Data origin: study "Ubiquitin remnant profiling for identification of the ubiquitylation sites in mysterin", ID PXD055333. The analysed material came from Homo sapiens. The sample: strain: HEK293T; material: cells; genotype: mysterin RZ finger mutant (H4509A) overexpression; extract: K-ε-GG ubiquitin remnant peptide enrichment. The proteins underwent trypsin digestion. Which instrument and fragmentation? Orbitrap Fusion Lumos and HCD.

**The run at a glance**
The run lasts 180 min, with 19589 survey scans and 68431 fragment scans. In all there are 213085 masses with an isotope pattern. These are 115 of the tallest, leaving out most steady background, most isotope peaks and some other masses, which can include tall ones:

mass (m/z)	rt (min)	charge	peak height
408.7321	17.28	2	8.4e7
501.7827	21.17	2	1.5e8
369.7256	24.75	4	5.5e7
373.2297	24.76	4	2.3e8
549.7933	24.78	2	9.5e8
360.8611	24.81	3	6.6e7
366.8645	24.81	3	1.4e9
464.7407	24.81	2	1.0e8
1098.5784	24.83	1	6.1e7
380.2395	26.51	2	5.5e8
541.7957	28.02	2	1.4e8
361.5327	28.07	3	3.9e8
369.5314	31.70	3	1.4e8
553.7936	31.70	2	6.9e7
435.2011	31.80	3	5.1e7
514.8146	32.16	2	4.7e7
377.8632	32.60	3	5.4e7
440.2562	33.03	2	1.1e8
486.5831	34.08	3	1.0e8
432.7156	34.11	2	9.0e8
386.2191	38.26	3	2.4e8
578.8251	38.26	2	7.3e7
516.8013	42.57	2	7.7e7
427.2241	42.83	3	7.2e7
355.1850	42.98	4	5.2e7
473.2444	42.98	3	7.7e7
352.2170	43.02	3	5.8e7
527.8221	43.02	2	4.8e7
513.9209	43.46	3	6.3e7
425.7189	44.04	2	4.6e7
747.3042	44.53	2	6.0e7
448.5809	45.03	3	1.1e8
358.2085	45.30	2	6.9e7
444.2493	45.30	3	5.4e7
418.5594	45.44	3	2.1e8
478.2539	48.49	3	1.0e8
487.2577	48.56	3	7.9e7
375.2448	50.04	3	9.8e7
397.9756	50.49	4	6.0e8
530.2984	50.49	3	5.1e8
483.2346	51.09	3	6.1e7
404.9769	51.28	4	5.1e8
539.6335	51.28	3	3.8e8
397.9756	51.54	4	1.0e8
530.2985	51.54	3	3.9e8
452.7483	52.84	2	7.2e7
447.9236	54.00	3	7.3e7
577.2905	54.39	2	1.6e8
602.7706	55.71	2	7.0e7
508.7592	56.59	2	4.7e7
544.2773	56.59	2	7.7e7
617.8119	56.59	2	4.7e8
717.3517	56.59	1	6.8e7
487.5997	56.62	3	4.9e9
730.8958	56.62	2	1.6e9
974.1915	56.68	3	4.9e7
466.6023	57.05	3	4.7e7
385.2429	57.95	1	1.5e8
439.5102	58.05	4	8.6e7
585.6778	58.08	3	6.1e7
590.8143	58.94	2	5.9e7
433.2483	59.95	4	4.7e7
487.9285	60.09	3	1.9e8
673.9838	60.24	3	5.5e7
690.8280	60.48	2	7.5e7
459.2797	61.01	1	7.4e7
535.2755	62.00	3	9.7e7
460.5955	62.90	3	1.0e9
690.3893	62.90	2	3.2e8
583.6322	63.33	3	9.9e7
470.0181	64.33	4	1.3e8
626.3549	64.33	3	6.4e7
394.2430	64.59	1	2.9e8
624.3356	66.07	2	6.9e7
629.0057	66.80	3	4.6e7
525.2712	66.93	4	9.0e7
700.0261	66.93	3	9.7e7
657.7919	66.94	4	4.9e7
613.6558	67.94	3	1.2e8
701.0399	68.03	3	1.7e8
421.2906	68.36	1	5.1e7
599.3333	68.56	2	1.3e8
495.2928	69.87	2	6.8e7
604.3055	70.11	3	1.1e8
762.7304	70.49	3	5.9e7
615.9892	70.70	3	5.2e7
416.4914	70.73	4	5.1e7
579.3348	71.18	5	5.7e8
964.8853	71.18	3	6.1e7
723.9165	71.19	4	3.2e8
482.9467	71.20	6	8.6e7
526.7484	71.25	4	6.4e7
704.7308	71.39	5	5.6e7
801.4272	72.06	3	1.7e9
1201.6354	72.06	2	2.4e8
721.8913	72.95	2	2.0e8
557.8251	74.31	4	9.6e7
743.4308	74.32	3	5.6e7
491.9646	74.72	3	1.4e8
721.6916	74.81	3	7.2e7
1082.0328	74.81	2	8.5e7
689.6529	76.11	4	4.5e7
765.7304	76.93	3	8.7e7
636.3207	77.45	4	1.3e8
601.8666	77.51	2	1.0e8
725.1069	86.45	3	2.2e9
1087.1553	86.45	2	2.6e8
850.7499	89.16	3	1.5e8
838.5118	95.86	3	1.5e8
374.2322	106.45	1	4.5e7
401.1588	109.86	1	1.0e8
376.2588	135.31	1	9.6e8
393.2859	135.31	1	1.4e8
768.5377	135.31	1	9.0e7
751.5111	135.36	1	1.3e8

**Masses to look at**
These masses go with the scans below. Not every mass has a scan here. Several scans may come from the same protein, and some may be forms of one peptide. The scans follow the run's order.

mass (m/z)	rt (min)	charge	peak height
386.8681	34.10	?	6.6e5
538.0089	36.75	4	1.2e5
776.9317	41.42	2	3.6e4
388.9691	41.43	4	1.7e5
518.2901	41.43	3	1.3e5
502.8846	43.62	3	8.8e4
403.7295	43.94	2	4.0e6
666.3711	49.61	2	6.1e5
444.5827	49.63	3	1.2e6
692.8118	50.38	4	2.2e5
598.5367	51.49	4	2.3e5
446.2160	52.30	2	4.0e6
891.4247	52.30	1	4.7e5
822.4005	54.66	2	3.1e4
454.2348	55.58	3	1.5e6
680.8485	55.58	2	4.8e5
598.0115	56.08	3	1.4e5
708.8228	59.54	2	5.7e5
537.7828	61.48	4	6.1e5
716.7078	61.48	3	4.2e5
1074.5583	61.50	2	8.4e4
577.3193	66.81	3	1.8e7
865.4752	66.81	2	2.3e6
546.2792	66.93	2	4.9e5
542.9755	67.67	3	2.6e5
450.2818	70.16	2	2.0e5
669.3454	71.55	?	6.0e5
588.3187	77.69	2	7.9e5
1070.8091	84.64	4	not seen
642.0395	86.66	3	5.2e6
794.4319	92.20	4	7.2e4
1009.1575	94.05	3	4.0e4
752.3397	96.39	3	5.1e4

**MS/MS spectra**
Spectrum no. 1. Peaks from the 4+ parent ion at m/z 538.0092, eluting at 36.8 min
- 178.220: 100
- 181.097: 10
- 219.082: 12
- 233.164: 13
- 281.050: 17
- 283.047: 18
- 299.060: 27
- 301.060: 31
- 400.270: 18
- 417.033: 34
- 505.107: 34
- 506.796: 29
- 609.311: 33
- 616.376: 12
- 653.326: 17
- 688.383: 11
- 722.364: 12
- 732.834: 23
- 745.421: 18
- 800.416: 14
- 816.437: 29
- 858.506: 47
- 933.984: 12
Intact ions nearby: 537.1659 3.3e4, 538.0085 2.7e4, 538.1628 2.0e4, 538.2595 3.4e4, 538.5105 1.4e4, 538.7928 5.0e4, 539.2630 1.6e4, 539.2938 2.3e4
Ranking:
1. YC[Carbamidomethyl]PEGVHK[GG]EYKEDPKR: 45%
2. YC[Carbamidomethyl]PEGVHKEYK[GG]EDPKR: 40%
Interpreted peaks (best match):
- 178.220: 100 (unassigned)
- 181.097: 10 (unassigned)
- 219.082: 12 (unassigned)
- 233.164: 13 (unassigned)
- 281.050: 17 (unassigned)
- 283.047: 18 (unassigned)
- 299.060: 27 (unassigned)
- 301.060: 31 (unassigned)
- 400.270: 18 (y3)
- 417.033: 34 (unassigned)
- 505.107: 34 (unassigned)
- 506.796: 29 (unassigned)
- 609.311: 33 (y14^3)
- 616.376: 12 (unassigned)
- 653.326: 17 (unassigned)
- 688.383: 11 (unassigned)
- 722.364: 12 (y10^2)
- 732.834: 23 (unassigned)
- 745.421: 18 (unassigned)
- 800.416: 14 (y12^2)
- 816.437: 29 (unassigned)
- 858.506: 47 (unassigned)
- 933.984: 12 (unassigned)

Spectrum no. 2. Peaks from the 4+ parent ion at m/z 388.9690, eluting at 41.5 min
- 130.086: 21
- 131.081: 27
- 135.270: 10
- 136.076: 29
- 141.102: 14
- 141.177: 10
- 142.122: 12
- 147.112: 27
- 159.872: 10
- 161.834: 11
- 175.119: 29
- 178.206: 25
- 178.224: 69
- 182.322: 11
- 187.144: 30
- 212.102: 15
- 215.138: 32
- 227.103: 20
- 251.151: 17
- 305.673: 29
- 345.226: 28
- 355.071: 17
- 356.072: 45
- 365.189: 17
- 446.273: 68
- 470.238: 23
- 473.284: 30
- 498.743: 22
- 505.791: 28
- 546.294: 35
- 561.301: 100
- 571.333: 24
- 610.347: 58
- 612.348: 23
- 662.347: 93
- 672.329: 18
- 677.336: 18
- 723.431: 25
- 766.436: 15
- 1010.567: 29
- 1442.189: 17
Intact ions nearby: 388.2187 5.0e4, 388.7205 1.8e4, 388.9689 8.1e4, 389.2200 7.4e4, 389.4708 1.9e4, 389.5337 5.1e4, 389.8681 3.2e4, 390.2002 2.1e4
Ranking:
1. ASAAK[GG]SSLIHQGIR: 90%
Interpreted peaks:
- 130.086: 21 (unassigned)
- 131.081: 27 (a2)
- 135.270: 10 (unassigned)
- 136.076: 29 (unassigned)
- 141.102: 14 (unassigned)
- 141.177: 10 (unassigned)
- 142.122: 12 (unassigned)
- 147.112: 27 (unassigned)
- 159.872: 10 (unassigned)
- 161.834: 11 (unassigned)
- 175.119: 29 (y1)
- 178.206: 25 (unassigned)
- 178.224: 69 (unassigned)
- 182.322: 11 (unassigned)
- 187.144: 30 (unassigned)
- 212.102: 15 (b3-H2O)
- 215.138: 32 (unassigned)
- 227.103: 20 (unassigned)
- 251.151: 17 (unassigned)
- 305.673: 29 (y5^2)
- 345.226: 28 (y3)
- 355.071: 17 (unassigned)
- 356.072: 45 (unassigned)
- 365.189: 17 (unassigned)
- 446.273: 68 (unassigned)
- 470.238: 23 (unassigned)
- 473.284: 30 (y4)
- 498.743: 22 (unassigned)
- 505.791: 28 (y9^2)
- 546.294: 35 (unassigned)
- 561.301: 100 (unassigned)
- 571.333: 24 (unassigned)
- 610.347: 58 (y5)
- 612.348: 23 (unassigned)
- 662.347: 93 (unassigned)
- 672.329: 18 (unassigned)
- 677.336: 18 (unassigned)
- 723.431: 25 (y6)
- 766.436: 15 (unassigned)
- 1010.567: 29 (y9)
- 1442.189: 17 (unassigned)

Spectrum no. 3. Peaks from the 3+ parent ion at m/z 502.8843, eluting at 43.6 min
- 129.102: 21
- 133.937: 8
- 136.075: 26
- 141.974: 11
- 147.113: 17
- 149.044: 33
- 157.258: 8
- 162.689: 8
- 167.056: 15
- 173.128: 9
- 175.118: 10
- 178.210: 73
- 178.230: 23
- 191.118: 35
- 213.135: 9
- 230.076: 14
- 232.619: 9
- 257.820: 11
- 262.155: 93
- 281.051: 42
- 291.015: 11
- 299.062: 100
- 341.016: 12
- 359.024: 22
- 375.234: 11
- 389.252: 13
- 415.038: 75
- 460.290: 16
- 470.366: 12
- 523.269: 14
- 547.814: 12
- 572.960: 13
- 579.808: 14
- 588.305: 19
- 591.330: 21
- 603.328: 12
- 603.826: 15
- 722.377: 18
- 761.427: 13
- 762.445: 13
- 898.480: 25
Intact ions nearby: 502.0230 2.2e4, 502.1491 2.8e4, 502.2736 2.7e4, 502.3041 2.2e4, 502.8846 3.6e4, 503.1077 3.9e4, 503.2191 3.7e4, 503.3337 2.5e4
Ranking:
1. DNSTM[Oxidation]GYMMAK[GG]K: 80%
2. DNSTMGYM[Oxidation]MAK[GG]K: 5%
Interpreted peaks (best match):
- 129.102: 21 (y1-H2O)
- 133.937: 8 (unassigned)
- 136.075: 26 (immonium Y)
- 141.974: 11 (unassigned)
- 147.113: 17 (y1)
- 149.044: 33 (unassigned)
- 157.258: 8 (unassigned)
- 162.689: 8 (unassigned)
- 167.056: 15 (unassigned)
- 173.128: 9 (unassigned)
- 175.118: 10 (unassigned)
- 178.210: 73 (unassigned)
- 178.230: 23 (unassigned)
- 191.118: 35 (unassigned)
- 213.135: 9 (unassigned)
- 230.076: 14 (b2)
- 232.619: 9 (unassigned)
- 257.820: 11 (unassigned)
- 262.155: 93 (unassigned)
- 281.051: 42 (unassigned)
- 291.015: 11 (unassigned)
- 299.062: 100 (unassigned)
- 341.016: 12 (unassigned)
- 359.024: 22 (unassigned)
- 375.234: 11 (unassigned)
- 389.252: 13 (y2)
- 415.038: 75 (unassigned)
- 460.290: 16 (y3)
- 470.366: 12 (unassigned)
- 523.269: 14 (unassigned)
- 547.814: 12 (unassigned)
- 572.960: 13 (unassigned)
- 579.808: 14 (unassigned)
- 588.305: 19 (unassigned)
- 591.330: 21 (y4)
- 603.328: 12 (unassigned)
- 603.826: 15 (unassigned)
- 722.377: 18 (y5)
- 761.427: 13 (unassigned)
- 762.445: 13 (unassigned)
- 898.480: 25 (unassigned)

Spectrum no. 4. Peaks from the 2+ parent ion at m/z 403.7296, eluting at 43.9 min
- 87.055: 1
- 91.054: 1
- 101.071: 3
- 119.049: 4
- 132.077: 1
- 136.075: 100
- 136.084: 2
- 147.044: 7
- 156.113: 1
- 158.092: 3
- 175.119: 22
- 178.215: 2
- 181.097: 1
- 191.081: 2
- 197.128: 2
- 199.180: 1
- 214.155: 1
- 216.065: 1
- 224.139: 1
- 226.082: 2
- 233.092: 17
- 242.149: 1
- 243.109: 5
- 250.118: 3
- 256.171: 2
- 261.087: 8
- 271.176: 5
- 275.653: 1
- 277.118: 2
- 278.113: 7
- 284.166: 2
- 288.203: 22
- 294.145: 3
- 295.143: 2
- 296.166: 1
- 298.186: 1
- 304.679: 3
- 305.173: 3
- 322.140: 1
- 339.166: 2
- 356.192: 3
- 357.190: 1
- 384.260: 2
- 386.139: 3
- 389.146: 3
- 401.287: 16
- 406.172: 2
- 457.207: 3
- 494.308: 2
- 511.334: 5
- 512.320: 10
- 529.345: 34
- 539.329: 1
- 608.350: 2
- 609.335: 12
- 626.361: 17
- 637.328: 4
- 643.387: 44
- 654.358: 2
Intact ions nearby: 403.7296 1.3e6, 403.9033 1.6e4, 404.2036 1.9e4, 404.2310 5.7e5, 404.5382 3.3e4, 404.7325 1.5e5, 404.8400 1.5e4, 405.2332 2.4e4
Ranking: unidentified

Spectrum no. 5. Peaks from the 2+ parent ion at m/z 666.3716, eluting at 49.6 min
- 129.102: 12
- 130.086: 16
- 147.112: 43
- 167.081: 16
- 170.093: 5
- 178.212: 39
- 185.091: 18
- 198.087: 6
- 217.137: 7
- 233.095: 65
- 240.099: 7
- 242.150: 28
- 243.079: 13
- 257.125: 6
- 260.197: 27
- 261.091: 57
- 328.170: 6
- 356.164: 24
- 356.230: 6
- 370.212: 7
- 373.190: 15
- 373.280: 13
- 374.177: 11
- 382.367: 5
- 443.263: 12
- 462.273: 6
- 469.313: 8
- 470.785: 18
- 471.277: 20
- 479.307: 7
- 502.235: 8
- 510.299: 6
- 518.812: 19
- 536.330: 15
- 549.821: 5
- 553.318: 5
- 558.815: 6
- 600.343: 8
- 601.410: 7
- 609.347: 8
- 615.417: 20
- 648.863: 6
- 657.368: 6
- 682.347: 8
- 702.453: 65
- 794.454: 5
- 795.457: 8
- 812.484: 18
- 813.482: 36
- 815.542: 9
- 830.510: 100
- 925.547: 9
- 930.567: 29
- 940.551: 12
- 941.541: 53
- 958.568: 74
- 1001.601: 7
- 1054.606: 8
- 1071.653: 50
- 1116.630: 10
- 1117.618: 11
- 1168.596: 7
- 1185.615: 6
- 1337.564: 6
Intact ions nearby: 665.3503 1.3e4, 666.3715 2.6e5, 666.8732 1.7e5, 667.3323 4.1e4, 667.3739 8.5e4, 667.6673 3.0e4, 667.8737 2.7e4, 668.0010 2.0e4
Ranking:
1. EMLQQSK[GG]ILK: 99%
Interpreted peaks:
- 129.102: 12 (y1-H2O)
- 130.086: 16 (y1-NH3)
- 147.112: 43 (y1)
- 167.081: 16 (unassigned)
- 170.093: 5 (unassigned)
- 178.212: 39 (unassigned)
- 185.091: 18 (unassigned)
- 198.087: 6 (unassigned)
- 217.137: 7 (unassigned)
- 233.095: 65 (a2)
- 240.099: 7 (unassigned)
- 242.150: 28 (internal-LQ)
- 243.079: 13 (b2-H2O)
- 257.125: 6 (internal-QQ)
- 260.197: 27 (y2)
- 261.091: 57 (b2)
- 328.170: 6 (unassigned)
- 356.164: 24 (b3-H2O)
- 356.230: 6 (internal-K[GG]I)
- 370.212: 7 (unassigned)
- 373.190: 15 (internal-MLQ)
- 373.280: 13 (y3)
- 374.177: 11 (b3)
- 382.367: 5 (unassigned)
- 443.263: 12 (internal-SK[GG]I)
- 462.273: 6 (unassigned)
- 469.313: 8 (internal-K[GG]IL)
- 470.785: 18 (y7-H2O^2)
- 471.277: 20 (y7-NH3^2)
- 479.307: 7 (unassigned)
- 502.235: 8 (b4)
- 510.299: 6 (unassigned)
- 518.812: 19 (unassigned)
- 536.330: 15 (y8^2)
- 549.821: 5 (unassigned)
- 553.318: 5 (unassigned)
- 558.815: 6 (unassigned)
- 600.343: 8 (unassigned)
- 601.410: 7 (unassigned)
- 609.347: 8 (unassigned)
- 615.417: 20 (y4)
- 648.863: 6 (unassigned)
- 657.368: 6 (precursor-H2O^2)
- 682.347: 8 (unassigned)
- 702.453: 65 (y5)
- 794.454: 5 (unassigned)
- 795.457: 8 (unassigned)
- 812.484: 18 (unassigned)
- 813.482: 36 (y6-NH3)
- 815.542: 9 (unassigned)
- 830.510: 100 (y6)
- 925.547: 9 (unassigned)
- 930.567: 29 (unassigned)
- 940.551: 12 (y7-H2O)
- 941.541: 53 (y7-NH3)
- 958.568: 74 (y7)
- 1001.601: 7 (unassigned)
- 1054.606: 8 (unassigned)
- 1071.653: 50 (y8)
- 1116.630: 10 (unassigned)
- 1117.618: 11 (unassigned)
- 1168.596: 7 (b9-NH3)
- 1185.615: 6 (b9)
- 1337.564: 6 (unassigned)

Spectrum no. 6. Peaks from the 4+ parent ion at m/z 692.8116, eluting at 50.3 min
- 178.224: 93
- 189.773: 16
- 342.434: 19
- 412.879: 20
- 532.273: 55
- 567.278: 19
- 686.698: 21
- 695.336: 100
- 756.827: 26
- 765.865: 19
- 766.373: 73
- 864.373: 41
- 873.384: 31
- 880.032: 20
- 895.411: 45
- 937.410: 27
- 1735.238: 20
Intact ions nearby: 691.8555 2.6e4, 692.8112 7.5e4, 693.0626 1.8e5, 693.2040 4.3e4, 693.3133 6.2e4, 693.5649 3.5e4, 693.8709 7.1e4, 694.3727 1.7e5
Ranking:
1. QK[GG]TQEEGEERAESEQEAYLRED: 60%
2. none of these: 40%
Interpreted peaks:
- 178.224: 93 (unassigned)
- 189.773: 16 (unassigned)
- 342.434: 19 (unassigned)
- 412.879: 20 (unassigned)
- 532.273: 55 (y4)
- 567.278: 19 (unassigned)
- 686.698: 21 (unassigned)
- 695.336: 100 (y5)
- 756.827: 26 (b12-NH3^2)
- 765.865: 19 (unassigned)
- 766.373: 73 (y6)
- 864.373: 41 (b14-H2O^2)
- 873.384: 31 (b14^2)
- 880.032: 20 (unassigned)
- 895.411: 45 (y7)
- 937.410: 27 (b15^2)
- 1735.238: 20 (unassigned)

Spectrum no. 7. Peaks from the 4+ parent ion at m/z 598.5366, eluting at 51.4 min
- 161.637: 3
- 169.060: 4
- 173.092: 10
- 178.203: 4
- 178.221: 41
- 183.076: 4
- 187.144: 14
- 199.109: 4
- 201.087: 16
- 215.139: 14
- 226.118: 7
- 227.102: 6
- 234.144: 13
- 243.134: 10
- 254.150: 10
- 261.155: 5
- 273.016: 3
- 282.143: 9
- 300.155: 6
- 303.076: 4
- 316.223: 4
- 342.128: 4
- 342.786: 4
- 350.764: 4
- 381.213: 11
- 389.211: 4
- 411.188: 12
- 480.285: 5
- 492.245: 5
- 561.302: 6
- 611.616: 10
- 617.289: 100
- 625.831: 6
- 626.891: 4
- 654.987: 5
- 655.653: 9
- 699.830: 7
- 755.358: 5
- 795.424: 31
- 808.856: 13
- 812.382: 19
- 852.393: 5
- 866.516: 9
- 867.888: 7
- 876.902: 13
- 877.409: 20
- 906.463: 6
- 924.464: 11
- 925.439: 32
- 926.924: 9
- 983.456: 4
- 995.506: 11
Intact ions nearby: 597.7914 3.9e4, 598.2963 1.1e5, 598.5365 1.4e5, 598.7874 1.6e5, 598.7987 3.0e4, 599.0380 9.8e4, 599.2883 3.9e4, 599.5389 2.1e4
Ranking:
1. EGLELPEDEEEKK[GG]KMEESK: 35%
2. EGLELPEDEEEK[GG]KKMEESK: 30%
3. EGLELPEDEEEKKK[GG]MEESK: 20%
4. EGLELPEDEEEKKKMEESK[GG]: 15%
Interpreted peaks (best match):
- 161.637: 3 (unassigned)
- 169.060: 4 (b2-H2O)
- 173.092: 10 (y3-H2O^2)
- 178.203: 4 (unassigned)
- 178.221: 41 (unassigned)
- 183.076: 4 (unassigned)
- 187.144: 14 (unassigned)
- 199.109: 4 (internal-PE-CO)
- 201.087: 16 (unassigned)
- 215.139: 14 (internal-LE-CO)
- 226.118: 7 (unassigned)
- 227.102: 6 (internal-PE)
- 234.144: 13 (y2)
- 243.134: 10 (internal-LE)
- 254.150: 10 (unassigned)
- 261.155: 5 (unassigned)
- 273.016: 3 (unassigned)
- 282.143: 9 (b3-H2O)
- 300.155: 6 (b3)
- 303.076: 4 (unassigned)
- 316.223: 4 (unassigned)
- 342.128: 4 (internal-PED)
- 342.786: 4 (unassigned)
- 350.764: 4 (unassigned)
- 381.213: 11 (unassigned)
- 389.211: 4 (unassigned)
- 411.188: 12 (b4-H2O)
- 480.285: 5 (unassigned)
- 492.245: 5 (unassigned)
- 561.302: 6 (y8^2)
- 611.616: 10 (unassigned)
- 617.289: 100 (y14^3)
- 625.831: 6 (y9^2)
- 626.891: 4 (unassigned)
- 654.987: 5 (y15^3)
- 655.653: 9 (unassigned)
- 699.830: 7 (b12^2)
- 755.358: 5 (unassigned)
- 795.424: 31 (unassigned)
- 808.856: 13 (unassigned)
- 812.382: 19 (y12^2)
- 852.393: 5 (unassigned)
- 866.516: 9 (unassigned)
- 867.888: 7 (y13-H2O^2)
- 876.902: 13 (y13^2)
- 877.409: 20 (y13^2 iso1)
- 906.463: 6 (unassigned)
- 924.464: 11 (unassigned)
- 925.439: 32 (y14^2)
- 926.924: 9 (unassigned)
- 983.456: 4 (unassigned)
- 995.506: 11 (unassigned)

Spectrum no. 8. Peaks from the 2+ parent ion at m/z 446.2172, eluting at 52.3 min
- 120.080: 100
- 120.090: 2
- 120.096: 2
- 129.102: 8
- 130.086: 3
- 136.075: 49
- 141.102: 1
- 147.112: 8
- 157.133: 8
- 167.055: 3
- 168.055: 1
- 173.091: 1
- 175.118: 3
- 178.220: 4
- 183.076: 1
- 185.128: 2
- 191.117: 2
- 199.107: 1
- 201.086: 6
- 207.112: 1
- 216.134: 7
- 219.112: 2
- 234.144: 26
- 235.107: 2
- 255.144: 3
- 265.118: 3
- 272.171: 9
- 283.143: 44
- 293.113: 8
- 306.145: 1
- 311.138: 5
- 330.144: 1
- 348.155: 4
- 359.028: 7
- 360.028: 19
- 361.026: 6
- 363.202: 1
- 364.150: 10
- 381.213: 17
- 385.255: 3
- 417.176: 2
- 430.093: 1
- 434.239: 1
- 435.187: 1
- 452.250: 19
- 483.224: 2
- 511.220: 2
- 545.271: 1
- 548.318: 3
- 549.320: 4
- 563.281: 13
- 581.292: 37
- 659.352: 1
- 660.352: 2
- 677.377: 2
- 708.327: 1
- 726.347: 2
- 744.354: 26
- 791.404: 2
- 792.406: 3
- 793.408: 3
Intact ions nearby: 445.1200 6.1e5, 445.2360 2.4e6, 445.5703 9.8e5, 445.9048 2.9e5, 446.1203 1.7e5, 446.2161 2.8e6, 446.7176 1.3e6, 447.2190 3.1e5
Ranking:
1. FYEAFSK: 99%
Interpreted peaks:
- 120.080: 100 (immonium F)
- 120.090: 2 (unassigned)
- 120.096: 2 (unassigned)
- 129.102: 8 (y1-H2O)
- 130.086: 3 (y1-NH3)
- 136.075: 49 (immonium Y)
- 141.102: 1 (unassigned)
- 147.112: 8 (y1)
- 157.133: 8 (unassigned)
- 167.055: 3 (unassigned)
- 168.055: 1 (unassigned)
- 173.091: 1 (internal-EA-CO)
- 175.118: 3 (unassigned)
- 178.220: 4 (unassigned)
- 183.076: 1 (internal-EA-H2O)
- 185.128: 2 (unassigned)
- 191.117: 2 (internal-AF-CO)
- 199.107: 1 (unassigned)
- 201.086: 6 (internal-EA)
- 207.112: 1 (internal-FS-CO)
- 216.134: 7 (y2-H2O)
- 219.112: 2 (internal-AF)
- 234.144: 26 (y2)
- 235.107: 2 (internal-FS)
- 255.144: 3 (unassigned)
- 265.118: 3 (internal-YE-CO)
- 272.171: 9 (unassigned)
- 283.143: 44 (a2)
- 293.113: 8 (internal-YE)
- 306.145: 1 (internal-AFS)
- 311.138: 5 (b2)
- 330.144: 1 (internal-EAF-H2O)
- 348.155: 4 (internal-EAF)
- 359.028: 7 (unassigned)
- 360.028: 19 (unassigned)
- 361.026: 6 (unassigned)
- 363.202: 1 (y3-H2O)
- 364.150: 10 (internal-YEA)
- 381.213: 17 (y3)
- 385.255: 3 (unassigned)
- 417.176: 2 (unassigned)
- 430.093: 1 (unassigned)
- 434.239: 1 (y4-H2O)
- 435.187: 1 (internal-EAFS)
- 452.250: 19 (y4)
- 483.224: 2 (a4)
- 511.220: 2 (b4)
- 545.271: 1 (unassigned)
- 548.318: 3 (unassigned)
- 549.320: 4 (unassigned)
- 563.281: 13 (y5-H2O)
- 581.292: 37 (y5)
- 659.352: 1 (unassigned)
- 660.352: 2 (unassigned)
- 677.377: 2 (unassigned)
- 708.327: 1 (unassigned)
- 726.347: 2 (y6-H2O)
- 744.354: 26 (y6)
- 791.404: 2 (unassigned)
- 792.406: 3 (unassigned)
- 793.408: 3 (unassigned)

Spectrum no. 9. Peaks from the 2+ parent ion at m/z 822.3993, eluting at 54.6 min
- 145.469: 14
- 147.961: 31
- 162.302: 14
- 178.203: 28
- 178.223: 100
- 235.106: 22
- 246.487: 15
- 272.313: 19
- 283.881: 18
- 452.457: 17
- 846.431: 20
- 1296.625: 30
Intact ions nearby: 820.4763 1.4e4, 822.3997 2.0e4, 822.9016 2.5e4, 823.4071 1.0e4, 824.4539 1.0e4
Ranking:
1. AYLGDTSEAK[GG]EFAK: 50%
2. AYLGDTSEAKEFAK[GG]: 5%
3. none of these: 45%
Interpreted peaks (best match):
- 145.469: 14 (unassigned)
- 147.961: 31 (unassigned)
- 162.302: 14 (unassigned)
- 178.203: 28 (unassigned)
- 178.223: 100 (unassigned)
- 235.106: 22 (b2)
- 246.487: 15 (unassigned)
- 272.313: 19 (unassigned)
- 283.881: 18 (unassigned)
- 452.457: 17 (unassigned)
- 846.431: 20 (unassigned)
- 1296.625: 30 (y11)

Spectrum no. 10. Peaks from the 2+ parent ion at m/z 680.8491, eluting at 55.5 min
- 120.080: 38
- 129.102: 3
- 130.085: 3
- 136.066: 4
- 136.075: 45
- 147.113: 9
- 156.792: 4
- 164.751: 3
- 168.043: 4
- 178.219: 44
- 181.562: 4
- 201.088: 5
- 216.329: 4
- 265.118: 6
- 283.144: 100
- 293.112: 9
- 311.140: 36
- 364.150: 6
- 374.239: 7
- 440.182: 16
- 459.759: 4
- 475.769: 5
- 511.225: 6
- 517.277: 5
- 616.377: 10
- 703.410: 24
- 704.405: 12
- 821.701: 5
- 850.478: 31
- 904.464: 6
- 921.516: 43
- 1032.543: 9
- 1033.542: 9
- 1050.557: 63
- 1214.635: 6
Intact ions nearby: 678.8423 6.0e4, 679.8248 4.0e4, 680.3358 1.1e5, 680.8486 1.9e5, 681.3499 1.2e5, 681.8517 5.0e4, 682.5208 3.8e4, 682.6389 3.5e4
Relative to scan 8, this peptide measures about 469.26 Da heavier. Shared peaks include scan 8's b2 and y1. Shifted by that mass: that scan's y2 to 703.410 (y5 here), y3 to 850.478 (y6 here), y4 to 921.516 (y7 here), y5 to 1050.557 (y8 here).
Ranking:
1. FYEAFSK[GG]NLK: 99%
Interpreted peaks:
- 120.080: 38 (immonium F)
- 129.102: 3 (y1-H2O)
- 130.085: 3 (y1-NH3)
- 136.066: 4 (unassigned)
- 136.075: 45 (immonium Y)
- 147.113: 9 (y1)
- 156.792: 4 (unassigned)
- 164.751: 3 (unassigned)
- 168.043: 4 (unassigned)
- 178.219: 44 (unassigned)
- 181.562: 4 (unassigned)
- 201.088: 5 (internal-EA)
- 216.329: 4 (unassigned)
- 265.118: 6 (internal-YE-CO)
- 283.144: 100 (a2)
- 293.112: 9 (internal-YE)
- 311.140: 36 (b2)
- 364.150: 6 (internal-YEA)
- 374.239: 7 (y3)
- 440.182: 16 (b3)
- 459.759: 4 (unassigned)
- 475.769: 5 (unassigned)
- 511.225: 6 (unassigned)
- 517.277: 5 (unassigned)
- 616.377: 10 (y4)
- 703.410: 24 (y5)
- 704.405: 12 (unassigned)
- 821.701: 5 (unassigned)
- 850.478: 31 (y6)
- 904.464: 6 (unassigned)
- 921.516: 43 (y7)
- 1032.543: 9 (y8-H2O)
- 1033.542: 9 (y8-H2O iso1)
- 1050.557: 63 (y8)
- 1214.635: 6 (unassigned)

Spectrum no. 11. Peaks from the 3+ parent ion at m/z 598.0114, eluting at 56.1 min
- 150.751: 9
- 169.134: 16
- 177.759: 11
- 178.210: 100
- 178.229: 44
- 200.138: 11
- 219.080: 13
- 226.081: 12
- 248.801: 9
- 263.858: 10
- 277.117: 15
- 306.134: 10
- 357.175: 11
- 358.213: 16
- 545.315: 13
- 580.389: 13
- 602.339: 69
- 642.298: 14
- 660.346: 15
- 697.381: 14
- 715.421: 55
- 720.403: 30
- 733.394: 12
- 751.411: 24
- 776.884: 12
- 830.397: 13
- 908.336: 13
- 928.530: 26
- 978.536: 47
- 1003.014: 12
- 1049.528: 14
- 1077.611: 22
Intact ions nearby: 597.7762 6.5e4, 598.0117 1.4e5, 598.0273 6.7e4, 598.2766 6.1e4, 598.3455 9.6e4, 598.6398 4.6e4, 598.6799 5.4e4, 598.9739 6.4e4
Ranking:
1. VGVHTGTVLGGVLGQK[GG]R: 90%
Interpreted peaks:
- 150.751: 9 (unassigned)
- 169.134: 16 (unassigned)
- 177.759: 11 (unassigned)
- 178.210: 100 (unassigned)
- 178.229: 44 (unassigned)
- 200.138: 11 (unassigned)
- 219.080: 13 (unassigned)
- 226.081: 12 (unassigned)
- 248.801: 9 (unassigned)
- 263.858: 10 (unassigned)
- 277.117: 15 (unassigned)
- 306.134: 10 (unassigned)
- 357.175: 11 (unassigned)
- 358.213: 16 (y5^2)
- 545.315: 13 (y3)
- 580.389: 13 (unassigned)
- 602.339: 69 (y4)
- 642.298: 14 (unassigned)
- 660.346: 15 (unassigned)
- 697.381: 14 (unassigned)
- 715.421: 55 (y5)
- 720.403: 30 (unassigned)
- 733.394: 12 (b8-H2O)
- 751.411: 24 (b8)
- 776.884: 12 (unassigned)
- 830.397: 13 (unassigned)
- 908.336: 13 (unassigned)
- 928.530: 26 (y8)
- 978.536: 47 (b11)
- 1003.014: 12 (unassigned)
- 1049.528: 14 (unassigned)
- 1077.611: 22 (b12)

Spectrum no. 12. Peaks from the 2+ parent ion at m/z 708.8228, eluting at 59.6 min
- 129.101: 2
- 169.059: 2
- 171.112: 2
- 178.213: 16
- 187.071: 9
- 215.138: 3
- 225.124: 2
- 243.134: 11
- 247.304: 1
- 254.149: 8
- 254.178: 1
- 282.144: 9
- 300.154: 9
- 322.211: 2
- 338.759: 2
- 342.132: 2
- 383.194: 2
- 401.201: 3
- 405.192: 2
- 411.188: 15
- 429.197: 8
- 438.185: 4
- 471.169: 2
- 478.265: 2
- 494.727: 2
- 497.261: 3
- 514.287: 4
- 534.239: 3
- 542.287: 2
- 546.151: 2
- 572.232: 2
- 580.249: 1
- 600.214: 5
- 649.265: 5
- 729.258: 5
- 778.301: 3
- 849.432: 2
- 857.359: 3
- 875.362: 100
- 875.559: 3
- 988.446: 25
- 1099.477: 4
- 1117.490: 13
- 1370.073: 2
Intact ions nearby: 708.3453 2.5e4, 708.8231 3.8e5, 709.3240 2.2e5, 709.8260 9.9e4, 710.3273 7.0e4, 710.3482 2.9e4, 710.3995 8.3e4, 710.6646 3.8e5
Ranking:
1. EGLELPEDEEEK: 99%
Interpreted peaks:
- 129.101: 2 (y1-H2O)
- 169.059: 2 (b2-H2O)
- 171.112: 2 (internal-GL)
- 178.213: 16 (unassigned)
- 187.071: 9 (b2)
- 215.138: 3 (internal-LE-CO)
- 225.124: 2 (internal-LE-H2O)
- 243.134: 11 (internal-LE)
- 247.304: 1 (unassigned)
- 254.149: 8 (unassigned)
- 254.178: 1 (unassigned)
- 282.144: 9 (b3-H2O)
- 300.154: 9 (b3)
- 322.211: 2 (unassigned)
- 338.759: 2 (unassigned)
- 342.132: 2 (internal-PED)
- 383.194: 2 (unassigned)
- 401.201: 3 (a4)
- 405.192: 2 (y3)
- 411.188: 15 (b4-H2O)
- 429.197: 8 (b4)
- 438.185: 4 (y7^2)
- 471.169: 2 (internal-PEDE)
- 478.265: 2 (unassigned)
- 494.727: 2 (y8^2)
- 497.261: 3 (unassigned)
- 514.287: 4 (a5)
- 534.239: 3 (y4)
- 542.287: 2 (b5)
- 546.151: 2 (unassigned)
- 572.232: 2 (unassigned)
- 580.249: 1 (unassigned)
- 600.214: 5 (internal-PEDEE)
- 649.265: 5 (y5)
- 729.258: 5 (internal-PEDEEE)
- 778.301: 3 (y6)
- 849.432: 2 (unassigned)
- 857.359: 3 (y7-H2O)
- 875.362: 100 (y7)
- 875.559: 3 (unassigned)
- 988.446: 25 (y8)
- 1099.477: 4 (y9-H2O)
- 1117.490: 13 (y9)
- 1370.073: 2 (unassigned)

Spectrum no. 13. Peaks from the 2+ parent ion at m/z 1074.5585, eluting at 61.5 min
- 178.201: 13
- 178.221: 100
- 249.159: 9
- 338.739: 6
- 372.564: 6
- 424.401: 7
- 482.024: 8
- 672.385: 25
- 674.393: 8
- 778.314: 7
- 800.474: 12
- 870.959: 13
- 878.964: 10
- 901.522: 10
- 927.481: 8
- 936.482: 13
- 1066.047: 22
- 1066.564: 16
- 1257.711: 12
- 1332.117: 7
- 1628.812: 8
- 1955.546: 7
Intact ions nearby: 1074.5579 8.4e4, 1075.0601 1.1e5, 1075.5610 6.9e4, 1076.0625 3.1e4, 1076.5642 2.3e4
Ranking:
1. YIDQEELNK[GG]TKPIWTR: 90%
Interpreted peaks:
- 178.201: 13 (unassigned)
- 178.221: 100 (unassigned)
- 249.159: 9 (a2)
- 338.739: 6 (unassigned)
- 372.564: 6 (unassigned)
- 424.401: 7 (unassigned)
- 482.024: 8 (unassigned)
- 672.385: 25 (y5)
- 674.393: 8 (unassigned)
- 778.314: 7 (b6)
- 800.474: 12 (y6)
- 870.959: 13 (unassigned)
- 878.964: 10 (y13^2)
- 901.522: 10 (y7)
- 927.481: 8 (y14-H2O^2)
- 936.482: 13 (y14^2)
- 1066.047: 22 (precursor-NH3^2)
- 1066.564: 16 (unassigned)
- 1257.711: 12 (y9)
- 1332.117: 7 (unassigned)
- 1628.812: 8 (unassigned)
- 1955.546: 7 (unassigned)

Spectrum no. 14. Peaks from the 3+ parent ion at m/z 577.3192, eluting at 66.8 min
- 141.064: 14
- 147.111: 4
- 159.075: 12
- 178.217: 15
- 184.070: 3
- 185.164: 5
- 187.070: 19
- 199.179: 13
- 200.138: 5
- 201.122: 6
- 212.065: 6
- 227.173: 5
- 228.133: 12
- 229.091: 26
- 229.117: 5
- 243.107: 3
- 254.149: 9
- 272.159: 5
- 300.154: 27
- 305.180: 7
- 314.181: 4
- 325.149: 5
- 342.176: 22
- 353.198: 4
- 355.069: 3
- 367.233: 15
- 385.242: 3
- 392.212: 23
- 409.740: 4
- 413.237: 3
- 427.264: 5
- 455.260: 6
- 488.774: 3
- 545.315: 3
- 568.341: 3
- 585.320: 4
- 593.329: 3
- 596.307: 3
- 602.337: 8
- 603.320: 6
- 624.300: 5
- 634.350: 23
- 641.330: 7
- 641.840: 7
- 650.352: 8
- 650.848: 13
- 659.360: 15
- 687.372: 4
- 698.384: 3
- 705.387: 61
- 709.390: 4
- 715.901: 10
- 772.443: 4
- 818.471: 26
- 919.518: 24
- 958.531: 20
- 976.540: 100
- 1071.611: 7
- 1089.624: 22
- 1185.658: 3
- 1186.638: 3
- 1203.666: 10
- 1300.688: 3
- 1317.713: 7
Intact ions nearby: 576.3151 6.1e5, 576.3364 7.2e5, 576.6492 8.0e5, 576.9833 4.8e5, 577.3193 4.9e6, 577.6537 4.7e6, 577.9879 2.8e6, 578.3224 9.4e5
Ranking:
1. ADLINNLGTIAK[GG]SGTK: 99%
Interpreted peaks:
- 141.064: 14 (unassigned)
- 147.111: 4 (y1)
- 159.075: 12 (a2)
- 178.217: 15 (unassigned)
- 184.070: 3 (unassigned)
- 185.164: 5 (unassigned)
- 187.070: 19 (b2)
- 199.179: 13 (internal-LI-CO)
- 200.138: 5 (internal-IN-CO)
- 201.122: 6 (internal-DL-CO)
- 212.065: 6 (unassigned)
- 227.173: 5 (internal-LI)
- 228.133: 12 (internal-IN)
- 229.091: 26 (internal-NN)
- 229.117: 5 (internal-DL)
- 243.107: 3 (unassigned)
- 254.149: 9 (unassigned)
- 272.159: 5 (a3)
- 300.154: 27 (b3)
- 305.180: 7 (y3)
- 314.181: 4 (internal-AK[GG])
- 325.149: 5 (unassigned)
- 342.176: 22 (internal-INN)
- 353.198: 4 (y6^2)
- 355.069: 3 (unassigned)
- 367.233: 15 (unassigned)
- 385.242: 3 (a4)
- 392.212: 23 (y4)
- 409.740: 4 (y7^2)
- 413.237: 3 (b4)
- 427.264: 5 (internal-IAK[GG])
- 455.260: 6 (internal-LINN)
- 488.774: 3 (y9^2)
- 545.315: 3 (y10^2)
- 568.341: 3 (unassigned)
- 585.320: 4 (unassigned)
- 593.329: 3 (y11-H2O^2)
- 596.307: 3 (unassigned)
- 602.337: 8 (y11^2)
- 603.320: 6 (unassigned)
- 624.300: 5 (b6-NH3)
- 634.350: 23 (y5)
- 641.330: 7 (b6)
- 641.840: 7 (unassigned)
- 650.352: 8 (y12-H2O^2)
- 650.848: 13 (y12-NH3^2)
- 659.360: 15 (y12^2)
- 687.372: 4 (y6-H2O)
- 698.384: 3 (unassigned)
- 705.387: 61 (y6)
- 709.390: 4 (unassigned)
- 715.901: 10 (y13^2)
- 772.443: 4 (y14^2)
- 818.471: 26 (y7)
- 919.518: 24 (y8)
- 958.531: 20 (y9-H2O)
- 976.540: 100 (y9)
- 1071.611: 7 (y10-H2O)
- 1089.624: 22 (y10)
- 1185.658: 3 (y11-H2O)
- 1186.638: 3 (y11-NH3)
- 1203.666: 10 (y11)
- 1300.688: 3 (y12-NH3)
- 1317.713: 7 (y12)

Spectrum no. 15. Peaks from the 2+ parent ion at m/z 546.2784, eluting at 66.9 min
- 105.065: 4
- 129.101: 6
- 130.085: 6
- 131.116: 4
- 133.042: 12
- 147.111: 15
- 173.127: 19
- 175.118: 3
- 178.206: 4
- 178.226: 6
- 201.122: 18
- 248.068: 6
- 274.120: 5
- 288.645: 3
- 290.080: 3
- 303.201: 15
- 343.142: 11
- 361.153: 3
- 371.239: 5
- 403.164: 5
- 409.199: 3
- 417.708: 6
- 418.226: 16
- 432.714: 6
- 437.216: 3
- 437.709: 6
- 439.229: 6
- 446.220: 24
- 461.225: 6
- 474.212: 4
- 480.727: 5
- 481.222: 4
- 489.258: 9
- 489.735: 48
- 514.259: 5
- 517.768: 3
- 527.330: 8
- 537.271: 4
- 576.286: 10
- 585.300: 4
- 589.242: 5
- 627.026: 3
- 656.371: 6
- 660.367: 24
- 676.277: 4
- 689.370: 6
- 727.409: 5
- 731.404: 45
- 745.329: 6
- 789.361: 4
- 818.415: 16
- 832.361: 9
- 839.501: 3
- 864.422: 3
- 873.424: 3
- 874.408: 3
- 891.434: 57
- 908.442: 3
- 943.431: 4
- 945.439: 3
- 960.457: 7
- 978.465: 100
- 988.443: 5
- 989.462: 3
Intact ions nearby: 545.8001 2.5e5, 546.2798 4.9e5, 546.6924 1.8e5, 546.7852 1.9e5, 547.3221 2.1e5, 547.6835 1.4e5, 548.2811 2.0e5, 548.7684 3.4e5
Ranking: not identified

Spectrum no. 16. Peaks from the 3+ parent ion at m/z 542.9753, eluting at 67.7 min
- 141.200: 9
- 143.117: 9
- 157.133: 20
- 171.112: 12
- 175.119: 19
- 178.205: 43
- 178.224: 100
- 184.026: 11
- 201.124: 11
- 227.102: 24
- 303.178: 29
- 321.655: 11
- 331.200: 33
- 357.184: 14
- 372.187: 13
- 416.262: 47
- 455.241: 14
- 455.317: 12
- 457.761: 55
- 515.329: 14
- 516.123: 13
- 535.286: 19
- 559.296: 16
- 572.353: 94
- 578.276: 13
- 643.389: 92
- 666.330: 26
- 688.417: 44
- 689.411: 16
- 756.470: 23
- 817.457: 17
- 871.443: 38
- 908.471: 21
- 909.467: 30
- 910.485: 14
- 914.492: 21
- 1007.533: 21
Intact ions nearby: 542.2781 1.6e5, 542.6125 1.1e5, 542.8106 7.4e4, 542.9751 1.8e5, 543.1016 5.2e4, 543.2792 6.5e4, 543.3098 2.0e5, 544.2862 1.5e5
Ranking:
1. IGMNK[GG]GGVLAGVIGAR: 99%
Interpreted peaks:
- 141.200: 9 (unassigned)
- 143.117: 9 (a2)
- 157.133: 20 (unassigned)
- 171.112: 12 (b2)
- 175.119: 19 (y1)
- 178.205: 43 (unassigned)
- 178.224: 100 (unassigned)
- 184.026: 11 (unassigned)
- 201.124: 11 (unassigned)
- 227.102: 24 (unassigned)
- 303.178: 29 (y3)
- 321.655: 11 (unassigned)
- 331.200: 33 (unassigned)
- 357.184: 14 (unassigned)
- 372.187: 13 (unassigned)
- 416.262: 47 (y4)
- 455.241: 14 (unassigned)
- 455.317: 12 (unassigned)
- 457.761: 55 (unassigned)
- 515.329: 14 (y5)
- 516.123: 13 (unassigned)
- 535.286: 19 (unassigned)
- 559.296: 16 (unassigned)
- 572.353: 94 (y6)
- 578.276: 13 (unassigned)
- 643.389: 92 (y7)
- 666.330: 26 (unassigned)
- 688.417: 44 (unassigned)
- 689.411: 16 (unassigned)
- 756.470: 23 (y8)
- 817.457: 17 (unassigned)
- 871.443: 38 (b8)
- 908.471: 21 (unassigned)
- 909.467: 30 (unassigned)
- 910.485: 14 (unassigned)
- 914.492: 21 (unassigned)
- 1007.533: 21 (unassigned)

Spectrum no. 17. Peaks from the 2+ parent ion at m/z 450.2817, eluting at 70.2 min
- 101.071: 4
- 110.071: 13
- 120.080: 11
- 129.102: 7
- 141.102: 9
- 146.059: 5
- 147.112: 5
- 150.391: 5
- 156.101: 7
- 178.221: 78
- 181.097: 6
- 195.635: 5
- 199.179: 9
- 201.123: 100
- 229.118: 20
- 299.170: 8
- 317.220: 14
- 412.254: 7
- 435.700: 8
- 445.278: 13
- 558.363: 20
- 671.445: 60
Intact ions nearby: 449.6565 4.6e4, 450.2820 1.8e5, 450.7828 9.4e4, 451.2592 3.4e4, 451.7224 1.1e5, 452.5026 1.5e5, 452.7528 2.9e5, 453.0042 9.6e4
Ranking:
1. DILLQGLK: 99%
Interpreted peaks:
- 101.071: 4 (immonium Q)
- 110.071: 13 (unassigned)
- 120.080: 11 (unassigned)
- 129.102: 7 (y1-H2O)
- 141.102: 9 (unassigned)
- 146.059: 5 (unassigned)
- 147.112: 5 (y1)
- 150.391: 5 (unassigned)
- 156.101: 7 (unassigned)
- 178.221: 78 (unassigned)
- 181.097: 6 (unassigned)
- 195.635: 5 (unassigned)
- 199.179: 9 (unassigned)
- 201.123: 100 (a2)
- 229.118: 20 (b2)
- 299.170: 8 (internal-LQG)
- 317.220: 14 (y3)
- 412.254: 7 (internal-LLQG)
- 435.700: 8 (unassigned)
- 445.278: 13 (y4)
- 558.363: 20 (y5)
- 671.445: 60 (y6)

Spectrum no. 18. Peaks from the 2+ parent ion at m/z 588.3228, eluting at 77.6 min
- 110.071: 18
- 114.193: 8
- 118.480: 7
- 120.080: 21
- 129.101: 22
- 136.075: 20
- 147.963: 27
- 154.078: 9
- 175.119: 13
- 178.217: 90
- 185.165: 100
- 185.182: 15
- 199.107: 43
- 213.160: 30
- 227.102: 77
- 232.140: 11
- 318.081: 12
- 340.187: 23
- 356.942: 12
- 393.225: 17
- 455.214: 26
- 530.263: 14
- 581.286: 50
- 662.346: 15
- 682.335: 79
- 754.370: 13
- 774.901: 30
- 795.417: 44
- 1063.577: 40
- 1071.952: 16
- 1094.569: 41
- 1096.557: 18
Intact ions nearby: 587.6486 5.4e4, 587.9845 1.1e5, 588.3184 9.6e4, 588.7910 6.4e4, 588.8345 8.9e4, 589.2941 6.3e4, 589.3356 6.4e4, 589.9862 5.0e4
Ranking: unassigned

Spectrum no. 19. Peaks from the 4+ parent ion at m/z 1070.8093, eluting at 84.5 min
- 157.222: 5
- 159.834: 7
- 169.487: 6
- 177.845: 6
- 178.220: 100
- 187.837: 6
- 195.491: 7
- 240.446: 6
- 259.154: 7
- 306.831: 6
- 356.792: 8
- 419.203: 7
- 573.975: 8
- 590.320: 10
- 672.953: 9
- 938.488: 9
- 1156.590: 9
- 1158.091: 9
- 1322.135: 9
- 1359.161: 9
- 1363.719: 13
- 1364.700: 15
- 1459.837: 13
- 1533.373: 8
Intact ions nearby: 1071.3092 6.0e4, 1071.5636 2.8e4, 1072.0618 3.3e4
Ranking:
1. FVHK[GG]EGLMVGHQPSTLPPELPSGPPGLPSPPLPEEALGTR: 60%
2. none of these: 40%
Interpreted peaks:
- 157.222: 5 (unassigned)
- 159.834: 7 (unassigned)
- 169.487: 6 (unassigned)
- 177.845: 6 (unassigned)
- 178.220: 100 (unassigned)
- 187.837: 6 (unassigned)
- 195.491: 7 (unassigned)
- 240.446: 6 (unassigned)
- 259.154: 7 (y5^2)
- 306.831: 6 (unassigned)
- 356.792: 8 (unassigned)
- 419.203: 7 (unassigned)
- 573.975: 8 (unassigned)
- 590.320: 10 (y11^2)
- 672.953: 9 (unassigned)
- 938.488: 9 (b16^2)
- 1156.590: 9 (b20^2)
- 1158.091: 9 (unassigned)
- 1322.135: 9 (unassigned)
- 1359.161: 9 (unassigned)
- 1363.719: 13 (y13)
- 1364.700: 15 (unassigned)
- 1459.837: 13 (unassigned)
- 1533.373: 8 (unassigned)

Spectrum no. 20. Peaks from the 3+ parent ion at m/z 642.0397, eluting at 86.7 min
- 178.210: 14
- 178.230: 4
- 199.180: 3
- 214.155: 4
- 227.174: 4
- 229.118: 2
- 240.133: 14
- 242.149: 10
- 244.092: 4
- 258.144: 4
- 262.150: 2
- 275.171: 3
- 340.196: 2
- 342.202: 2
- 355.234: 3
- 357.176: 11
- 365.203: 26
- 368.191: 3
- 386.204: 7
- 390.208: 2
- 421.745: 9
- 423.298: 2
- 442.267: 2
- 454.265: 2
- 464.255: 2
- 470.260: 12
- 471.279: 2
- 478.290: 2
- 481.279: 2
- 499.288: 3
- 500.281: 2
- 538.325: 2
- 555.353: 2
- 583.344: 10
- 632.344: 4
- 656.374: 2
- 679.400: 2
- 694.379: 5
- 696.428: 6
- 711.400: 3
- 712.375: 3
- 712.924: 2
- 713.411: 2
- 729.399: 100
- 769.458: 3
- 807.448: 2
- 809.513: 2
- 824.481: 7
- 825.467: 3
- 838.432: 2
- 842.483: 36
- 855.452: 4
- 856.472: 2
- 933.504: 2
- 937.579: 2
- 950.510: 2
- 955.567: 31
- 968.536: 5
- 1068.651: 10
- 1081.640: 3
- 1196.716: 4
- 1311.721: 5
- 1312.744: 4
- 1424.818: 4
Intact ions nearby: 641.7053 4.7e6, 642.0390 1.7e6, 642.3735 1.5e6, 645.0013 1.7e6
Ranking: none found

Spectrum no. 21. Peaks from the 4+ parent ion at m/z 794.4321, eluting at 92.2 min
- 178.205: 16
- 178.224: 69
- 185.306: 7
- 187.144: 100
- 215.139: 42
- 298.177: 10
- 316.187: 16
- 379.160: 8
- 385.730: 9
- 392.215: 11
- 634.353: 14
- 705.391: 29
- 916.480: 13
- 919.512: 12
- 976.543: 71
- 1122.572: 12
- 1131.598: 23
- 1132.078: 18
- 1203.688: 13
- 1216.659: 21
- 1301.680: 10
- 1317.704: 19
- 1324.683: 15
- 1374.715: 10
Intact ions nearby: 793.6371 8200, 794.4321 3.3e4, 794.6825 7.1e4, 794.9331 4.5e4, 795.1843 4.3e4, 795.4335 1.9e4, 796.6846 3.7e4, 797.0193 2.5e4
Ranking:
1. TLTIVDTGIGMTK[GG]ADLINNLGTIAK[GG]SGTK: 15%
2. TLTLVDTGIGMTK[GG]ADLINNLGTIAK[GG]SGTK: 15%
3. none of these: 70%
Interpreted peaks (best match):
- 178.205: 16 (unassigned)
- 178.224: 69 (unassigned)
- 185.306: 7 (unassigned)
- 187.144: 100 (a2)
- 215.139: 42 (b2)
- 298.177: 10 (b3-H2O)
- 316.187: 16 (b3)
- 379.160: 8 (unassigned)
- 385.730: 9 (unassigned)
- 392.215: 11 (y4)
- 634.353: 14 (y5)
- 705.391: 29 (y6)
- 916.480: 13 (unassigned)
- 919.512: 12 (unassigned)
- 976.543: 71 (y9)
- 1122.572: 12 (unassigned)
- 1131.598: 23 (unassigned)
- 1132.078: 18 (unassigned)
- 1203.688: 13 (unassigned)
- 1216.659: 21 (unassigned)
- 1301.680: 10 (unassigned)
- 1317.704: 19 (y12)
- 1324.683: 15 (unassigned)
- 1374.715: 10 (unassigned)

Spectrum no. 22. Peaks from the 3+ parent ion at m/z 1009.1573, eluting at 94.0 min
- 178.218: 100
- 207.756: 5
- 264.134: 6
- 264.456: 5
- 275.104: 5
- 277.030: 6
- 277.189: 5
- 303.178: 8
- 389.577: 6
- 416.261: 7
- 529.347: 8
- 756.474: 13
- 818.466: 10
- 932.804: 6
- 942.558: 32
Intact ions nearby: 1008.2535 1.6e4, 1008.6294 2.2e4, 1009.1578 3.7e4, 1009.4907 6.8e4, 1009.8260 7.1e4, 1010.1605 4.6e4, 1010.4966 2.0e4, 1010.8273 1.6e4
Ranking:
1. QYTSLLGK[GG]M[Oxidation]NSEEEDEVWQVIIGAR: 60%
2. none of these: 40%
Interpreted peaks:
- 178.218: 100 (unassigned)
- 207.756: 5 (unassigned)
- 264.134: 6 (a2)
- 264.456: 5 (unassigned)
- 275.104: 5 (b2-NH3)
- 277.030: 6 (unassigned)
- 277.189: 5 (unassigned)
- 303.178: 8 (y3)
- 389.577: 6 (unassigned)
- 416.261: 7 (y4)
- 529.347: 8 (y5)
- 756.474: 13 (y7)
- 818.466: 10 (unassigned)
- 932.804: 6 (unassigned)
- 942.558: 32 (y8)

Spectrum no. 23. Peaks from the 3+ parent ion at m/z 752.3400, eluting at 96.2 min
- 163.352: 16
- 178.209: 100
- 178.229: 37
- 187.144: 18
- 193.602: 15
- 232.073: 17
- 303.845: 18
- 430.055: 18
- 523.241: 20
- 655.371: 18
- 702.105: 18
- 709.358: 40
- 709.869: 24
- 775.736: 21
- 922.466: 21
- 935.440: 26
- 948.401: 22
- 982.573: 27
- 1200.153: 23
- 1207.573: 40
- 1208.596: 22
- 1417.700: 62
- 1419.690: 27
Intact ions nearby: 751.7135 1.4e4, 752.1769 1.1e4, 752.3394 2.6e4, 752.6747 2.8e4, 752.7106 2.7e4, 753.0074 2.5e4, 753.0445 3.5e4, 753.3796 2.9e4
Ranking:
1. AC[Carbamidomethyl]DESFQPLGDIMK[GG]MWGR: 60%
2. none of these: 40%
Interpreted peaks:
- 163.352: 16 (unassigned)
- 178.209: 100 (unassigned)
- 178.229: 37 (unassigned)
- 187.144: 18 (unassigned)
- 193.602: 15 (unassigned)
- 232.073: 17 (b2)
- 303.845: 18 (unassigned)
- 430.055: 18 (unassigned)
- 523.241: 20 (unassigned)
- 655.371: 18 (unassigned)
- 702.105: 18 (unassigned)
- 709.358: 40 (y11^2)
- 709.869: 24 (unassigned)
- 775.736: 21 (unassigned)
- 922.466: 21 (unassigned)
- 935.440: 26 (unassigned)
- 948.401: 22 (unassigned)
- 982.573: 27 (unassigned)
- 1200.153: 23 (unassigned)
- 1207.573: 40 (y9)
- 1208.596: 22 (unassigned)
- 1417.700: 62 (y11)
- 1419.690: 27 (unassigned)

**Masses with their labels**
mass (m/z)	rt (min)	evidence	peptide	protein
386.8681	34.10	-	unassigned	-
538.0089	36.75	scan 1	YC[Carbamidomethyl]PEGVHK[GG]EYKEDPKR (site uncertain)	VRK1
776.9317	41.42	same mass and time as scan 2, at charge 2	ASAAK[GG]SSLIHQGIR	CDC20
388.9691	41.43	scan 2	ASAAK[GG]SSLIHQGIR	CDC20
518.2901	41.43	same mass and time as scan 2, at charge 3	ASAAK[GG]SSLIHQGIR	CDC20
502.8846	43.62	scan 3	DNSTM[Oxidation]GYMMAK[GG]K (site uncertain)	HSP90AB1 (or a close relative)
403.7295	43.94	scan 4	unassigned	-
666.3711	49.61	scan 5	EMLQQSK[GG]ILK	HSP90AB1 (or a close relative)
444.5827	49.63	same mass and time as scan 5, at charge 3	EMLQQSK[GG]ILK	HSP90AB1 (or a close relative)
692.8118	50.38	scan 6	QK[GG]TQEEGEERAESEQEAYLRED (uncertain)	DIABLO, if the peptide is right
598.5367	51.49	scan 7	EGLELPEDEEEKK[GG]KMEESK (site uncertain)	HSP90AB1 (or a close relative)
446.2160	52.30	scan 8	FYEAFSK	HSP90AB1
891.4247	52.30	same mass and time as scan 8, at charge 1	FYEAFSK	HSP90AB1
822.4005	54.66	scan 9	AYLGDTSEAK[GG]EFAK (uncertain)	GIGYF2, if the peptide is right
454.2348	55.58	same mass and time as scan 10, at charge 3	FYEAFSK[GG]NLK	HSP90AB1
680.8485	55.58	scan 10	FYEAFSK[GG]NLK	HSP90AB1
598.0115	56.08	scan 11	VGVHTGTVLGGVLGQK[GG]R	ADCY3
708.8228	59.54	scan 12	EGLELPEDEEEK	HSP90AB1 (or a close relative)
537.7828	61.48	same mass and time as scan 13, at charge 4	YIDQEELNK[GG]TKPIWTR	HSP90AB1 (or a close relative)
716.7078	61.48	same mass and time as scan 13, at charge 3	YIDQEELNK[GG]TKPIWTR	HSP90AB1 (or a close relative)
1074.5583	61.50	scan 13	YIDQEELNK[GG]TKPIWTR	HSP90AB1 (or a close relative)
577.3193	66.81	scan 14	ADLINNLGTIAK[GG]SGTK	HSP90AB1 (or a close relative)
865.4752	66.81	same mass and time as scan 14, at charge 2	ADLINNLGTIAK[GG]SGTK	HSP90AB1 (or a close relative)
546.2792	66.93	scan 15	unassigned	-
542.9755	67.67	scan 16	IGMNK[GG]GGVLAGVIGAR	ADCY3
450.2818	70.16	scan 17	DILLQGLK	VRK1
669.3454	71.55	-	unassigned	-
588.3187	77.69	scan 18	unassigned	-
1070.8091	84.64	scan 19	FVHK[GG]EGLMVGHQPSTLPPELPSGPPGLPSPPLPEEALGTR (uncertain)	ARHGEF40, if the peptide is right
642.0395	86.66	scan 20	unassigned	-
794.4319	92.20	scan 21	TLTIVDTGIGMTK[GG]ADLINNLGTIAK[GG]SGTK (only a guess)	HSP90AB1 (or a close relative), if the peptide is right
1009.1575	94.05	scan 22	QYTSLLGK[GG]M[Oxidation]NSEEEDEVWQVIIGAR (uncertain)	DIABLO, if the peptide is right
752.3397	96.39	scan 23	AC[Carbamidomethyl]DESFQPLGDIMK[GG]MWGR (uncertain)	GIGYF2, if the peptide is right

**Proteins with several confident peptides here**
- Scans 1 and 17: 2 peptides of Serine/threonine-protein kinase VRK1 (VRK1, Q99986). These scans cover residues 204-219 and 322-329 of its 396 residues.
- Scans 3, 5, 7, 8, 10, 12, 13 and 14: 8 peptides of Heat shock protein HSP 90-beta (HSP90AB1, P08238). These scans cover residues 96-111, 276-291, 393-402, 429-438, 539-557 and 613-624 of its 724 residues. 6 of the peptides could also come from a close relative. Scan 21 may belong here too.
- Scans 11 and 16: 2 peptides of Adenylate cyclase type 3 (ADCY3, O60266). These scans cover residues 413-429 and 1042-1057 of its 1144 residues.